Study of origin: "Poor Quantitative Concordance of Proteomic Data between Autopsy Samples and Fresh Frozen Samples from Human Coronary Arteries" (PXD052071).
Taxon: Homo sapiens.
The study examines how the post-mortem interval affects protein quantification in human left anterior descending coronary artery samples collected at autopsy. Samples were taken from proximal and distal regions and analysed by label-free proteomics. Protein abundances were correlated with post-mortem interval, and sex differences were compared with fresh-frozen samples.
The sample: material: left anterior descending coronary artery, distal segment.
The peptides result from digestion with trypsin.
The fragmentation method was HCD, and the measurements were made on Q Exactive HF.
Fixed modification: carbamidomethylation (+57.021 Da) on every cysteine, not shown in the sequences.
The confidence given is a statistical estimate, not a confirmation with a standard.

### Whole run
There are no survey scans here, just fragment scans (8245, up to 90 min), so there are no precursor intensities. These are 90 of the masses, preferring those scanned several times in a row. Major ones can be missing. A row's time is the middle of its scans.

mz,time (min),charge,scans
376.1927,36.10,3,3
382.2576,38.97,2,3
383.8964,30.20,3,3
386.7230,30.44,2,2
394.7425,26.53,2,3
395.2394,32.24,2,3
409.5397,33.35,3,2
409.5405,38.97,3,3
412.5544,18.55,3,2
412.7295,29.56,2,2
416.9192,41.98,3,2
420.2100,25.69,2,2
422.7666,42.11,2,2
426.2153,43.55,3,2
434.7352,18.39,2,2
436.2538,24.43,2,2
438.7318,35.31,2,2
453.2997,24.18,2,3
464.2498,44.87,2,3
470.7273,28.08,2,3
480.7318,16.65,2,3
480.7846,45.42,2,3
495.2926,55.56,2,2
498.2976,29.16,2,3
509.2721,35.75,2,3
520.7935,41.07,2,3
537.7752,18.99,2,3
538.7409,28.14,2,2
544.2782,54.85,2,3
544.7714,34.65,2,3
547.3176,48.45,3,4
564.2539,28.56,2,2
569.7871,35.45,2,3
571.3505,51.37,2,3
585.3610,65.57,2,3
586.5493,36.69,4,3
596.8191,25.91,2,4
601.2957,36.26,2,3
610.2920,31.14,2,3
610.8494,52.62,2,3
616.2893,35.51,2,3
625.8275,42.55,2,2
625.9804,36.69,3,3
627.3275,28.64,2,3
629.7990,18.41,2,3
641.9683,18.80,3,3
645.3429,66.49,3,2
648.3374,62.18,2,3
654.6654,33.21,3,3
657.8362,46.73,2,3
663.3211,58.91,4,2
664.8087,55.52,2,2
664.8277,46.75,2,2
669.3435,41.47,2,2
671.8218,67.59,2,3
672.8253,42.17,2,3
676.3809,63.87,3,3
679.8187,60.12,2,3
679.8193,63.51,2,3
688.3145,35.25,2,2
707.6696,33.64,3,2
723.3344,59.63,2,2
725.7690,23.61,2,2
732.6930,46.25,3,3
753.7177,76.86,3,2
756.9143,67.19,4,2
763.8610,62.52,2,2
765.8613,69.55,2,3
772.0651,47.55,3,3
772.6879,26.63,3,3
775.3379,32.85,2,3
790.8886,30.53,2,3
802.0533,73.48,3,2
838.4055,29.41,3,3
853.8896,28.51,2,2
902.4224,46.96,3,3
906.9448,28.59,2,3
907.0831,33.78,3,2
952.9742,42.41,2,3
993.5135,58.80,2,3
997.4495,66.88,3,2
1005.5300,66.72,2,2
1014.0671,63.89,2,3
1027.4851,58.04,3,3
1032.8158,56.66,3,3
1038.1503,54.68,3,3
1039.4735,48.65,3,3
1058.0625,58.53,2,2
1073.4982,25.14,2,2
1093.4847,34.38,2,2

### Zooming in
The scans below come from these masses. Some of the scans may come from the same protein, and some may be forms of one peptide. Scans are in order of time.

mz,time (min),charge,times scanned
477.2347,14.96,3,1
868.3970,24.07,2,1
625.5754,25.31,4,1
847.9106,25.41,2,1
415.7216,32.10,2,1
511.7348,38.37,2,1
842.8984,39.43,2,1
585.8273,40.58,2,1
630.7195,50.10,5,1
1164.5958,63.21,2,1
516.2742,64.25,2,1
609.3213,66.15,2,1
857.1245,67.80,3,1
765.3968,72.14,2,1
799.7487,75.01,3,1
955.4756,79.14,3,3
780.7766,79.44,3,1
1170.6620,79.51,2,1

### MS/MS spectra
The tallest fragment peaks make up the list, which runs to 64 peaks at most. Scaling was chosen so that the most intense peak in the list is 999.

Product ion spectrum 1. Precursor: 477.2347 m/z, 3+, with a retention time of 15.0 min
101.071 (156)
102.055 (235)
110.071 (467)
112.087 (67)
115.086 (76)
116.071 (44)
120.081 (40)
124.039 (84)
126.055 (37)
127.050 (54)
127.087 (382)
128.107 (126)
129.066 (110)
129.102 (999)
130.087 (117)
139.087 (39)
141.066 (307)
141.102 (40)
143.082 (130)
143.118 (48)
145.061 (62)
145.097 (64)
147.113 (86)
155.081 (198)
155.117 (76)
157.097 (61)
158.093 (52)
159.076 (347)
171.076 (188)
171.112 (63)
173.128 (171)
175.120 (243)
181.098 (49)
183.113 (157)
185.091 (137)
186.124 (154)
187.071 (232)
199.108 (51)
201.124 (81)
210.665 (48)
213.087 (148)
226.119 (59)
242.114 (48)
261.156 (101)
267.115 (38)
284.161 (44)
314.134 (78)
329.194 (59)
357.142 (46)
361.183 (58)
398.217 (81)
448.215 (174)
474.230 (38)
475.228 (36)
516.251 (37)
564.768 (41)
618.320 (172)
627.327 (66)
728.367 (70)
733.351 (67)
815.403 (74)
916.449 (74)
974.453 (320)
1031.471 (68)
Shortlist:
#1 VTTPDTSTTQHNK - 99%
Peak annotations: Imm-Q = 101.071, Imm-H = 110.071, y1-H2O+ = 129.102, y1-NH3+ = 130.087, y1+ = 147.113, a2+ = 173.128, b2-H2O+ = 183.113, b2+ = 201.124, y2+ = 261.156, b3-H2O+ = 284.161, internal-TPD = 314.134, y3+ = 398.217, y10++ = 564.768, y5+ = 627.327, y6+ = 728.367, y7+ = 815.403, y8+ = 916.449, y9+ = 1031.471

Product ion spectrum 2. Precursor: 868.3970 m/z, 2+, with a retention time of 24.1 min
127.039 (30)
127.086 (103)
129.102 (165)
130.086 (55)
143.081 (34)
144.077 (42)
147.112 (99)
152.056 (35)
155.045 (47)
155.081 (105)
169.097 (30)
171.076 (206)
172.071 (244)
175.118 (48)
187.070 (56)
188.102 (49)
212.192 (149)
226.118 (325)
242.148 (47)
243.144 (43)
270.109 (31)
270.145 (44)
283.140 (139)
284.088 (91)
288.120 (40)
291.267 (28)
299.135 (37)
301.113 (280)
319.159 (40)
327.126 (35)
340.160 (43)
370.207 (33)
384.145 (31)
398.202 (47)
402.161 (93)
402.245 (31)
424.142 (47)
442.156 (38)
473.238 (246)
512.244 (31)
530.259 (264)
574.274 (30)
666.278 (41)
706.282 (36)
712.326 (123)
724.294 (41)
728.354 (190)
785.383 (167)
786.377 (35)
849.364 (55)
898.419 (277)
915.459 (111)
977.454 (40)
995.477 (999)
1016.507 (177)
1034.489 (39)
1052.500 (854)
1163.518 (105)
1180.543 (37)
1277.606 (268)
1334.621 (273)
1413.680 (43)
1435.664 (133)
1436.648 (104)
Shortlist: none found

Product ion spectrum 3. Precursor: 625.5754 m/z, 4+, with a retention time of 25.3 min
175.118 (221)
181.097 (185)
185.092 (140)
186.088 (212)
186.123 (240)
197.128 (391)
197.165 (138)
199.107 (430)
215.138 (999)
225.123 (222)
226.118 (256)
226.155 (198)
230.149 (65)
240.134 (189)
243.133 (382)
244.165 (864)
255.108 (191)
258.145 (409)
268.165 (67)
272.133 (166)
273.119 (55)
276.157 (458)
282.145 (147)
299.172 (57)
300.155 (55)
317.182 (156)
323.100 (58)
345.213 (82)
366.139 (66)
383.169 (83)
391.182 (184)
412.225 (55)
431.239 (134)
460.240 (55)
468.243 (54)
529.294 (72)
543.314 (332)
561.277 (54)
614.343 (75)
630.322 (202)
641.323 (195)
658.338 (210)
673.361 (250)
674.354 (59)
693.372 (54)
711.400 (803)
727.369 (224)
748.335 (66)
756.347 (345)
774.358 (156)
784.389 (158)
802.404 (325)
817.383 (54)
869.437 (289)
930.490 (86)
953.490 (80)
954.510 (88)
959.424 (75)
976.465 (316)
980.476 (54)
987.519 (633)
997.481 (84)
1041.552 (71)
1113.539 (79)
Shortlist:
#1 ELAPTTTKEPTSTTSDKPAPTTPK - 90%
Peak annotations: a2+ = 215.138, b2-H2O+ = 225.123, y2-H2O+ = 226.155, b2+ = 243.133, y2+ = 244.165, internal-PTT-H2O = 282.145, internal-PTT = 300.155, y3+ = 345.213, internal-TSTT = 391.182, internal-TTKE = 460.240, internal-PAPTT = 468.243, internal-PTTTK = 529.294, y5+ = 543.314, y6+ = 614.343, internal-PTTTKE = 658.338, y7+ = 711.400, b9-H2O+ = 953.490, y9+ = 954.510, y10+ = 1041.552
Probably mixed in: KLSDDNTIGKEEIQQR/3 at m/z 625.32, with y1+ = 175.118, y5+ = 673.361, b7+ = 774.358, y6+ = 802.404, y8+ = 987.519

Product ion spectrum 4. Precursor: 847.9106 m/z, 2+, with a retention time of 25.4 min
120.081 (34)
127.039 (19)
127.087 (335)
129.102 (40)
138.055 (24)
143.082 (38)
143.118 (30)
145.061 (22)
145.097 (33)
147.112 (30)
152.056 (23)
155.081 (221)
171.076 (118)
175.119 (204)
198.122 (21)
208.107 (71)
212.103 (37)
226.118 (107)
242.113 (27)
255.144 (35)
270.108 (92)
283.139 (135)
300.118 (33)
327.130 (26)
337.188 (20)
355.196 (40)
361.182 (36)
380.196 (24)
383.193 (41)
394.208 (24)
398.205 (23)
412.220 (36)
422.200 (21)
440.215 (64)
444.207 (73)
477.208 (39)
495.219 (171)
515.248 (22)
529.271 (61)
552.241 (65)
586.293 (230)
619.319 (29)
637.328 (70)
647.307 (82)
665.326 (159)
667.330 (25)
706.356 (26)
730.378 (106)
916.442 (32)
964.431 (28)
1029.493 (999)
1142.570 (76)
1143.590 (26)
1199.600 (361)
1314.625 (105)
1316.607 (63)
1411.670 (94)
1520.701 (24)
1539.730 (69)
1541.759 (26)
Shortlist: unassigned

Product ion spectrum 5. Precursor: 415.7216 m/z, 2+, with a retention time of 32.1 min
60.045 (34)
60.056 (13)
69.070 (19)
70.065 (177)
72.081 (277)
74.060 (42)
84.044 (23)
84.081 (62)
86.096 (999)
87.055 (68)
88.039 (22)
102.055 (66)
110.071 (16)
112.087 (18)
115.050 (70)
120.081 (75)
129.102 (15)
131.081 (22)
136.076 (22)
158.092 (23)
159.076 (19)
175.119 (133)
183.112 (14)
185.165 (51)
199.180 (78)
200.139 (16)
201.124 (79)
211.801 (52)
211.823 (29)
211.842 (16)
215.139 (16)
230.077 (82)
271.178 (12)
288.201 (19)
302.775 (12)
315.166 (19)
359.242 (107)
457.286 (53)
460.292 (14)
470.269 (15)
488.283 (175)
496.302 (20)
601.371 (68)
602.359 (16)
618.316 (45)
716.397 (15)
Shortlist:
#1 NDLAELR - 95%
Peak annotations: Imm-E-H2O = 84.044, Imm-L/I = 86.096, a1+ = 87.055, Imm-D = 88.039, Imm-E = 102.055, Imm-R-NH3 = 112.087, y1-NH3+ = 158.092, y1+ = 175.119, b2+ = 230.077, y2-NH3+ = 271.178, y2+ = 288.201, a3+ = 315.166, y4-H2O+ = 470.269, y4+ = 488.283, y5+ = 601.371, y6+ = 716.397

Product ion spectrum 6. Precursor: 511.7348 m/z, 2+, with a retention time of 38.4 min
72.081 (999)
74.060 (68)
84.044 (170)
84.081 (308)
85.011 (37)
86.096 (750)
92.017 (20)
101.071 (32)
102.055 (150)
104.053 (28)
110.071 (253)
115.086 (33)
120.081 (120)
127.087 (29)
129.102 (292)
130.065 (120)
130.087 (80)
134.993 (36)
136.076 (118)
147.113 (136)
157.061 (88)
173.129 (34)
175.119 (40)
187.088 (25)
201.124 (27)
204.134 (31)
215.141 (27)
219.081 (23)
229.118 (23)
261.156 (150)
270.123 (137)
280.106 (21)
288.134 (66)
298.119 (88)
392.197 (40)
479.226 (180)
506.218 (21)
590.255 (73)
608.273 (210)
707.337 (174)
Shortlist:
#1 EWVESMGGK - 99%
Peak annotations: Imm-V = 72.081, Imm-E-H2O = 84.044, Imm-K-NH3 = 84.081, a1+ = 102.055, Imm-M = 104.053, y1-H2O+ = 129.102, y1-NH3+ = 130.087, y1+ = 147.113, internal-VE-CO = 201.124, y2+ = 204.134, internal-SM = 219.081, internal-VE = 229.118, y3+ = 261.156, a2+ = 288.134, b2-H2O+ = 298.119, y4+ = 392.197, y5+ = 479.226, y6-H2O+ = 590.255, y6+ = 608.273, y7+ = 707.337

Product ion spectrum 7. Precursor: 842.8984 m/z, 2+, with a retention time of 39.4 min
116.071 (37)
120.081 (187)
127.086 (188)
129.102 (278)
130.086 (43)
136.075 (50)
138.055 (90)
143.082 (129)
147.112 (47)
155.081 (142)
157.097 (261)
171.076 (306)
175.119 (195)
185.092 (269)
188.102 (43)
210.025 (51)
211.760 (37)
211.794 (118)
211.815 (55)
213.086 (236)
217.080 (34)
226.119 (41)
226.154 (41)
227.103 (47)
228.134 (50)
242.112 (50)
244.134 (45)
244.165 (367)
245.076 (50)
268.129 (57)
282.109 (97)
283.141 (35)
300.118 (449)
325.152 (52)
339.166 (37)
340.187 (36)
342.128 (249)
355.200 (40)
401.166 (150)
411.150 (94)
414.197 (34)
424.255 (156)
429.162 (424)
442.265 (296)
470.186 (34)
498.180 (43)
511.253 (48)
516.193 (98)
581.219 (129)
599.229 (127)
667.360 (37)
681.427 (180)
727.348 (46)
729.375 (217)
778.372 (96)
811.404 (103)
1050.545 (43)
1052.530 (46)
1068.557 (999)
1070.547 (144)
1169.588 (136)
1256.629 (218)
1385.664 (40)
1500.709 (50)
Shortlist:
#1 SPDESTPELSAEPTPK - 99%
Peak annotations: y1-H2O+ = 129.102, y1-NH3+ = 130.086, y1+ = 147.112, a2+ = 157.097, b2+ = 185.092, internal-PD = 213.086, internal-ES = 217.080, y2-H2O+ = 226.154, internal-PE = 227.103, y2+ = 244.165, internal-DE = 245.076, b3-H2O+ = 282.109, b3+ = 300.118, internal-PEL = 340.187, internal-PDE = 342.128, a4+ = 401.166, b4-H2O+ = 411.150, y4-H2O+ = 424.255, b4+ = 429.162, y4+ = 442.265, b5-H2O+ = 498.180, b5+ = 516.193, b6-H2O+ = 599.229, y7+ = 729.375, y10-H2O+ = 1050.545, y10+ = 1068.557, y11+ = 1169.588, y12+ = 1256.629, y13+ = 1385.664, y14+ = 1500.709

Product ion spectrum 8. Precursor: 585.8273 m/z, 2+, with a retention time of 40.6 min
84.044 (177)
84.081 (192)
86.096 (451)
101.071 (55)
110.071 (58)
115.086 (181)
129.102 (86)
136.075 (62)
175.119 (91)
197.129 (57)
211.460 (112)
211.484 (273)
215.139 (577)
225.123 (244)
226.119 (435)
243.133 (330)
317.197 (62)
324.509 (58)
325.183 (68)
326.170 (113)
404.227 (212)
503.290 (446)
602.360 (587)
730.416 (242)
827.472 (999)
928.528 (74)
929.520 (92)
Shortlist:
#1 ELTPQVVSAAR - 99%
Peak annotations: Imm-E-H2O = 84.044, Imm-L/I = 86.096, Imm-Q = 101.071, y1+ = 175.119, a2+ = 215.139, b2-H2O+ = 225.123, internal-PQ = 226.119, b2+ = 243.133, y3+ = 317.197, b3-H2O+ = 326.170, y4+ = 404.227, y5+ = 503.290, y6+ = 602.360, y7+ = 730.416, y8+ = 827.472, y9+ = 928.528

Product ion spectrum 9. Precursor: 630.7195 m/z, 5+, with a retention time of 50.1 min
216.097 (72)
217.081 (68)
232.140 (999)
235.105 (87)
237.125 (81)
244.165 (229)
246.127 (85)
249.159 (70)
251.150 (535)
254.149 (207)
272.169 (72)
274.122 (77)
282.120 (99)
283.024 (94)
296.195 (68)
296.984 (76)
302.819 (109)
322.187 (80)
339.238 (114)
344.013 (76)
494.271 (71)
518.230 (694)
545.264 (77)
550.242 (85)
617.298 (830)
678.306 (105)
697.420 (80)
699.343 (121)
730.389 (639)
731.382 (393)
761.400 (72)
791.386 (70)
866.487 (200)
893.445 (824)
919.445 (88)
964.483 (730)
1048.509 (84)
Shortlist:
#1 VSGHLHVGHTPVHFTDVDLHAYIVGNDGR - 90%
Peak annotations: internal-TD = 217.081, y2+ = 232.140, internal-AY = 235.105, internal-HL = 251.150, internal-SGH = 282.120, internal-LHA = 322.187, b5+ = 494.271, y5+ = 518.230, y6+ = 617.298, y8+ = 893.445, y9+ = 964.483

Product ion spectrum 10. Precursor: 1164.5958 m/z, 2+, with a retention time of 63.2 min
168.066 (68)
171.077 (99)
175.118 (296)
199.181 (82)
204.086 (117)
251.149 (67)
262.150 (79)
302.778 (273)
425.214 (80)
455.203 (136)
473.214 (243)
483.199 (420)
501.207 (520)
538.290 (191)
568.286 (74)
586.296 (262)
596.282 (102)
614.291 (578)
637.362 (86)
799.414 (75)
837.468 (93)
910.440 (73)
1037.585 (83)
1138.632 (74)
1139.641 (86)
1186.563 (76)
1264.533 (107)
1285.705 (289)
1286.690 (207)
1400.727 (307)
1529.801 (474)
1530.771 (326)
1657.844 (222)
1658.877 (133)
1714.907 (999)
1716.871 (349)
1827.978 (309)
Shortlist:
#1 EFSHLGKEDFTSLSLVLYSR - 99%
Peak annotations: y1+ = 175.118, internal-HL = 251.149, y2+ = 262.150, y3+ = 425.214, a4+ = 473.214, b4-H2O+ = 483.199, b4+ = 501.207, y4+ = 538.290, a5+ = 586.296, b5-H2O+ = 596.282, b5+ = 614.291, y5+ = 637.362, b7+ = 799.414, y7+ = 837.468, b8-H2O+ = 910.440, y9+ = 1037.585, y10+ = 1138.632, y10+ isotope = 1139.641, y11+ = 1285.705, y12+ = 1400.727, y13+ = 1529.801, y15+ = 1714.907, y16+ = 1827.978

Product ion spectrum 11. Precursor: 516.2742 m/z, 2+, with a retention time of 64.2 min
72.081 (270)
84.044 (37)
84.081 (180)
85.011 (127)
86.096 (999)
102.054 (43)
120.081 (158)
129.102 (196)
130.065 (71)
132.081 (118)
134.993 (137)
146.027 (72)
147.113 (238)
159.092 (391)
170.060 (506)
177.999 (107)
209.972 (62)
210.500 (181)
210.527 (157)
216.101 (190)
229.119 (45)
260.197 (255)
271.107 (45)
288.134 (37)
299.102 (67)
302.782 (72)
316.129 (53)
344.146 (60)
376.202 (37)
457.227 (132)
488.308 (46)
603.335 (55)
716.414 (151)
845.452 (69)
Shortlist:
#1 WELDLDIK - 99%
Peak annotations: Imm-E-H2O = 84.044, Imm-K-NH3 = 84.081, Imm-L/I = 86.096, Imm-E = 102.054, y1-H2O+ = 129.102, y1+ = 147.113, Imm-W = 159.092, internal-LD = 229.119, y2+ = 260.197, a2+ = 288.134, b2+ = 316.129, internal-DLD = 344.146, internal-LDLD = 457.227, y4+ = 488.308, y5+ = 603.335, y6+ = 716.414

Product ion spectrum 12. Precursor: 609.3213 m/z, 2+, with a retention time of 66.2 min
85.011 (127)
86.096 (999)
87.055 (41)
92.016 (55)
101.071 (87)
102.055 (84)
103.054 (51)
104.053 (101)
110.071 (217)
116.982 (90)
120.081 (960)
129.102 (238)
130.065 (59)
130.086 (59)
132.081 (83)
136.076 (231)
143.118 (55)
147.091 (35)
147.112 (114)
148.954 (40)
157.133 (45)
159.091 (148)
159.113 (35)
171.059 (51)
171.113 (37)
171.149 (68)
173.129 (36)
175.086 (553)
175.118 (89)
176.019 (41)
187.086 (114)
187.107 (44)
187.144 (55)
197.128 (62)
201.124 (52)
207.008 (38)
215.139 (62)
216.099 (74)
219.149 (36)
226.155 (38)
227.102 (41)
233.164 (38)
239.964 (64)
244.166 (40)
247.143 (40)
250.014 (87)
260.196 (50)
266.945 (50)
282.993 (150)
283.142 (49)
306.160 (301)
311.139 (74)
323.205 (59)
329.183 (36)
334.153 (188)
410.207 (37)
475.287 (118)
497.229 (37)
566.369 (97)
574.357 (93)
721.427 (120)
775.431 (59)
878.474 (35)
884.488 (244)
Shortlist:
#1 FWYFVSQLK - 99%
Peak annotations: Imm-L/I = 86.096, Imm-Q = 101.071, Imm-F = 120.081, y1-H2O+ = 129.102, y1-NH3+ = 130.086, Imm-Y = 136.076, y1+ = 147.112, Imm-W = 159.091, internal-VS-CO = 159.113, internal-VS = 187.107, internal-SQ = 216.099, internal-FV-CO = 219.149, internal-FV = 247.143, y2+ = 260.196, internal-YF-CO = 283.142, a2+ = 306.160, internal-YF = 311.139, internal-SQL = 329.183, b2+ = 334.153, internal-YFV = 410.207, y4+ = 475.287, y5+ = 574.357, y6+ = 721.427, y7+ = 884.488

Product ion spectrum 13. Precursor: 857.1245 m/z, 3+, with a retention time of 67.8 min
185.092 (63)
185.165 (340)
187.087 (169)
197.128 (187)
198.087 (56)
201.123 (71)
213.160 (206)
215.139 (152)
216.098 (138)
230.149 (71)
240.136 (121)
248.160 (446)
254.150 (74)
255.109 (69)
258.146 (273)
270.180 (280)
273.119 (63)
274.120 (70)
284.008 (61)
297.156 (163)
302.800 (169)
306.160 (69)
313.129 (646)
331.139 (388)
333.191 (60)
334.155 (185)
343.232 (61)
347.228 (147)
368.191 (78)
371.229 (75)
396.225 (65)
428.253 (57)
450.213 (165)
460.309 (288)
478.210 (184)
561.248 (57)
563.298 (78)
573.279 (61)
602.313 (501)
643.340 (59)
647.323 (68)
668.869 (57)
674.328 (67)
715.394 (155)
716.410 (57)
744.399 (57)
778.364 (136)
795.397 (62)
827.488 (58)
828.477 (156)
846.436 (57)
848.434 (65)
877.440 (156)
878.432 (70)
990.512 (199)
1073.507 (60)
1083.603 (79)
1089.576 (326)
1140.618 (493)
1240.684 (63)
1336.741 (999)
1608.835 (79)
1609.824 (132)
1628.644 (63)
Shortlist:
#1 GSWFLTGVLGSQPVGGQAHMVLVTK - 90%
Peak annotations: internal-VL-CO = 185.165, internal-PV = 197.128, internal-SQ-H2O = 198.087, internal-VT = 201.123, internal-VL = 213.160, internal-LT = 215.139, internal-SQ = 216.098, y2-H2O+ = 230.149, internal-TGV-H2O = 240.136, y2+ = 248.160, internal-PVG = 254.150, internal-GSQ-H2O = 255.109, internal-TGV = 258.146, internal-GVL = 270.180, internal-GSQ = 273.119, internal-SW = 274.120, internal-WF-CO = 306.160, b3-H2O+ = 313.129, b3+ = 331.139, internal-WF = 334.155, y3+ = 347.228, internal-LTGV = 371.229, a4+ = 450.213, y4+ = 460.309, b4+ = 478.210, b5-H2O+ = 573.279, y13++ = 668.869, b6-H2O+ = 674.328, y7+ = 827.488, b8+ = 848.434, y10+ = 1083.603, y11+ = 1140.618, y13+ = 1336.741, y16+ = 1608.835

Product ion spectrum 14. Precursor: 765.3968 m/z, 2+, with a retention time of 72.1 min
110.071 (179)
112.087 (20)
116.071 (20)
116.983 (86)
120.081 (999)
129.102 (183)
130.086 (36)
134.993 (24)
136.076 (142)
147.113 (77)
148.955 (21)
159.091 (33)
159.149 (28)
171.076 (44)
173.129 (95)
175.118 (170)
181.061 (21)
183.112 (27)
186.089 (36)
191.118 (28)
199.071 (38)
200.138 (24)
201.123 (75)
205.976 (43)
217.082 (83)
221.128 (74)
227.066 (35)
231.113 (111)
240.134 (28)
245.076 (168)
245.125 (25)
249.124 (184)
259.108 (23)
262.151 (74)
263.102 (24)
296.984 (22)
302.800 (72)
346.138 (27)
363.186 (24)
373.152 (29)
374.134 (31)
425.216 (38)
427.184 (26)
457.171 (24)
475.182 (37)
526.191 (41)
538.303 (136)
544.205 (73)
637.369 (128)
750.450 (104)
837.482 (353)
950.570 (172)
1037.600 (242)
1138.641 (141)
Against scan 10, this peptide measures about 798.40 Da lighter. The peaks in common include that scan's y1+, y2+, y3+, y4+, y5+, y7+, y9+ and y10+.
Shortlist:
#1 EDFTSLSLVLYSR - 99%
Peak annotations: Imm-R-NH3 = 112.087, Imm-F = 120.081, Imm-Y = 136.076, internal-SL-CO = 173.129, y1+ = 175.118, internal-SL-H2O = 183.112, internal-SL = 201.123, a2+ = 217.082, internal-FT-CO = 221.128, b2-H2O+ = 227.066, internal-FT-H2O = 231.113, b2+ = 245.076, y2-NH3+ = 245.125, internal-FT = 249.124, y2+ = 262.151, internal-DF = 263.102, b3-H2O+ = 374.134, y3+ = 425.216, b4-H2O+ = 475.182, y4+ = 538.303, y5+ = 637.369, y6+ = 750.450, y7+ = 837.482, y8+ = 950.570, y9+ = 1037.600, y10+ = 1138.641

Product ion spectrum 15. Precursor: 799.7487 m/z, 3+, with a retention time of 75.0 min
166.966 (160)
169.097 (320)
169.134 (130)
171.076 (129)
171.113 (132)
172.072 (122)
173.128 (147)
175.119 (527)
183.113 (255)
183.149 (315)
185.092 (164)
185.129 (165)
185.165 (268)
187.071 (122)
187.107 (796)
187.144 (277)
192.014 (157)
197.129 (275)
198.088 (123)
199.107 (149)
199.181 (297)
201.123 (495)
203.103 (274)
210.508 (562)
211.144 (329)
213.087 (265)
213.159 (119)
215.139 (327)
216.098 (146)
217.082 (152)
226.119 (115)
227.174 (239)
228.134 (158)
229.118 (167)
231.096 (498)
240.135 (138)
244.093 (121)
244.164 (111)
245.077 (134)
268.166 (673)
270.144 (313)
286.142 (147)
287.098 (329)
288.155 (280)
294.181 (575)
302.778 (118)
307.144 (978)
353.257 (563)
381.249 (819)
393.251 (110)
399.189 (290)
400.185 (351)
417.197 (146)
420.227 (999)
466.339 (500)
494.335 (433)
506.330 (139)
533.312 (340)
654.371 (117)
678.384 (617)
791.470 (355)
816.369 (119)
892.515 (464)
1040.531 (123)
Shortlist:
#1 SVTELNGDIITNTM(+15.99)TLGDIVFK - 90%
Peak annotations: b2-H2O+ = 169.097, b2+ = 187.107, y3++ = 197.129, b3-H2O+ = 270.144, internal-GDI = 286.142, internal-NGD = 287.098, b3+ = 288.155, y2+ = 294.181, y3+ = 393.251, b4-H2O+ = 399.189, internal-LNGD = 400.185, b4+ = 417.197, y4+ = 506.330, y6+ = 678.384, y7+ = 791.470, b8+ = 816.369, y8+ = 892.515

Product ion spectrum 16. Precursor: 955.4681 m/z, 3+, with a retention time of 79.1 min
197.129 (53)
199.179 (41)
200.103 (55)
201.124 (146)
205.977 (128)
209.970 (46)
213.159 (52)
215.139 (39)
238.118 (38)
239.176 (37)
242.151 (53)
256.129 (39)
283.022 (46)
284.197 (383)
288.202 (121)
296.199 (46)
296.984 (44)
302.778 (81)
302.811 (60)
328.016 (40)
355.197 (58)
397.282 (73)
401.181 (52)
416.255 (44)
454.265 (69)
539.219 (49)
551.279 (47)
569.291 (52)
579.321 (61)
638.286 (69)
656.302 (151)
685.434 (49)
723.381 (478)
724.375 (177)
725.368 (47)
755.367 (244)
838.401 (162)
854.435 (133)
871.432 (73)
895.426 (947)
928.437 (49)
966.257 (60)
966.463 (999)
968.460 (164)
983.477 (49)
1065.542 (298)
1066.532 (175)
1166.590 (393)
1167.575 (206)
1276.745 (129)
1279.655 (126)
Shortlist: no reliable match

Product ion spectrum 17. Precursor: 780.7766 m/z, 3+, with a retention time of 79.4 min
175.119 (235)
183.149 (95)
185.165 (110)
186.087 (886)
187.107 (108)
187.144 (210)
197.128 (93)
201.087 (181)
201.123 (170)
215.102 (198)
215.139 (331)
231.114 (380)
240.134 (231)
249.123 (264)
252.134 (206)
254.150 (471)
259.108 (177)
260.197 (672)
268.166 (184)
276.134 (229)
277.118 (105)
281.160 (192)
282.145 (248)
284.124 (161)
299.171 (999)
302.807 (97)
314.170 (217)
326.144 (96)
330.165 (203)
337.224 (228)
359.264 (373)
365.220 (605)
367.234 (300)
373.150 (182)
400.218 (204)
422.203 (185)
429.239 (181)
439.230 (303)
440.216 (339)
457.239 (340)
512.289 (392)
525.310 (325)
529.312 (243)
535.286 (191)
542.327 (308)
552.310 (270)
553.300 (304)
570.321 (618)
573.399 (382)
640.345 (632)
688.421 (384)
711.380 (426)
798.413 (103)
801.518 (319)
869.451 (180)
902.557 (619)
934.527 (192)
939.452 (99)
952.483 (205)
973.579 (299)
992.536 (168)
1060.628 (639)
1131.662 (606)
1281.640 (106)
Shortlist:
#1 NALTGLPPGLFQASATLDTLVLK - 99%
Peak annotations: b2+ = 186.087, internal-LT-CO = 187.144, internal-LT-H2O = 197.128, internal-LT = 215.139, internal-PPG = 252.134, y2+ = 260.197, internal-GLP = 268.166, internal-FQ = 276.134, b3-H2O+ = 281.160, b3-NH3+ = 282.145, b3+ = 299.171, internal-TLD = 330.165, y3+ = 359.264, internal-GLPP = 365.220, b4+ = 400.218, b5-H2O+ = 439.230, b5-NH3+ = 440.216, b5+ = 457.239, internal-PPGLF = 512.289, a6+ = 542.327, b6-H2O+ = 552.310, b6-NH3+ = 553.300, b6+ = 570.321, y5+ = 573.399, internal-PPGLFQ = 640.345, y6+ = 688.421, y7+ = 801.518, y8+ = 902.557, b10+ = 934.527, y9+ = 973.579, y10+ = 1060.628, y11+ = 1131.662

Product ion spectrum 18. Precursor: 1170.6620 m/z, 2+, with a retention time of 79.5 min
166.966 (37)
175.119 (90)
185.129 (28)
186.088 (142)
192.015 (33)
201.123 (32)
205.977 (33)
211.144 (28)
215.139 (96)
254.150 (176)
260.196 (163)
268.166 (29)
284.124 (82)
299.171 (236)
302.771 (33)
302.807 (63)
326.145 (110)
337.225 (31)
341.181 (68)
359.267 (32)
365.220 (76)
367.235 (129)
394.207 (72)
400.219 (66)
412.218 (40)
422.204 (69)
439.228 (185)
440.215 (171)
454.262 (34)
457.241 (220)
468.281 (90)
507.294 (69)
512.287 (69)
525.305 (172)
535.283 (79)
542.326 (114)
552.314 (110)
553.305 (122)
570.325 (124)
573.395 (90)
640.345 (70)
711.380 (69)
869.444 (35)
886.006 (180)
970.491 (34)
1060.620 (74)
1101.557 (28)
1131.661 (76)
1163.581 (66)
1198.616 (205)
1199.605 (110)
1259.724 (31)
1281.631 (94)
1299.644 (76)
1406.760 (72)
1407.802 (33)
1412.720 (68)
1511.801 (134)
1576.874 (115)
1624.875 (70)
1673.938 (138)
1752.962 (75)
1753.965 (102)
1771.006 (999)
The same neutral mass as scan 17, in a different charge state and at about the same time. Shared peaks include scan 17's b4+, b5+, b6+, y2+, y3+, y5+, y10+ and y11+.
Shortlist:
#1 NALTGLPPGLFQASATLDTLVLK - 99%
Peak annotations: internal-AL = 185.129, b2+ = 186.088, internal-LP = 211.144, internal-LT = 215.139, y2+ = 260.196, internal-GLP = 268.166, b3+ = 299.171, y3+ = 359.267, internal-GLPP = 365.220, b4+ = 400.219, b5-H2O+ = 439.228, b5-NH3+ = 440.215, b5+ = 457.241, internal-PPGLF = 512.287, a6+ = 542.326, b6-H2O+ = 552.314, b6-NH3+ = 553.305, b6+ = 570.325, y5+ = 573.395, internal-PPGLFQ = 640.345, y17++ = 886.006, y10+ = 1060.620, y11+ = 1131.661, y12+ = 1259.724, y15+ = 1576.874, y16+ = 1673.938, y17-H2O+ = 1752.962, y17-NH3+ = 1753.965, y17+ = 1771.006

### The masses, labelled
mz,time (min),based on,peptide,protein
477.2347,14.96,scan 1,VTTPDTSTTQHNK,PRG4
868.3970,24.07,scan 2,unknown,-
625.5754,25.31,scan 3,ELAPTTTKEPTSTTSDKPAPTTPK,PRG4
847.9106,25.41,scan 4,unknown,-
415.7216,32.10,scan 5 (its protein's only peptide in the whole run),NDLAELR,FAM200C (rests on one peptide)
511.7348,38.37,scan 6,EWVESMGGK,ST13 (or a close relative)
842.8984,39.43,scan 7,SPDESTPELSAEPTPK,PRG4
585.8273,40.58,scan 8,ELTPQVVSAAR,VCL
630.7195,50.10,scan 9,VSGHLHVGHTPVHFTDVDLHAYIVGNDGR,NID2
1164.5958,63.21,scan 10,EFSHLGKEDFTSLSLVLYSR,GC
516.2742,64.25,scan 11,WELDLDIK,PROC
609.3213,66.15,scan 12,FWYFVSQLK,RPL18A
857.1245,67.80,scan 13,GSWFLTGVLGSQPVGGQAHMVLVTK,PROZ
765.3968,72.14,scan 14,EDFTSLSLVLYSR,GC
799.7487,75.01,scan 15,SVTELNGDIITNTM(+15.99)TLGDIVFK,FABP1 (or a close relative)
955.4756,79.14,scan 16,unknown,-
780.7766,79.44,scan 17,NALTGLPPGLFQASATLDTLVLK,LRG1
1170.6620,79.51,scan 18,NALTGLPPGLFQASATLDTLVLK,LRG1

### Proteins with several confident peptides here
- Scans 1, 3 and 7: 3 peptides of Proteoglycan 4 (PRG4, Q92954). These scans cover residues 233-245, 732-755 and 872-887 of its 1404 residues.
- Scans 10 and 14: 2 peptides of Vitamin D-binding protein (GC, P02774). These scans cover residues 31-50 of its 474 residues.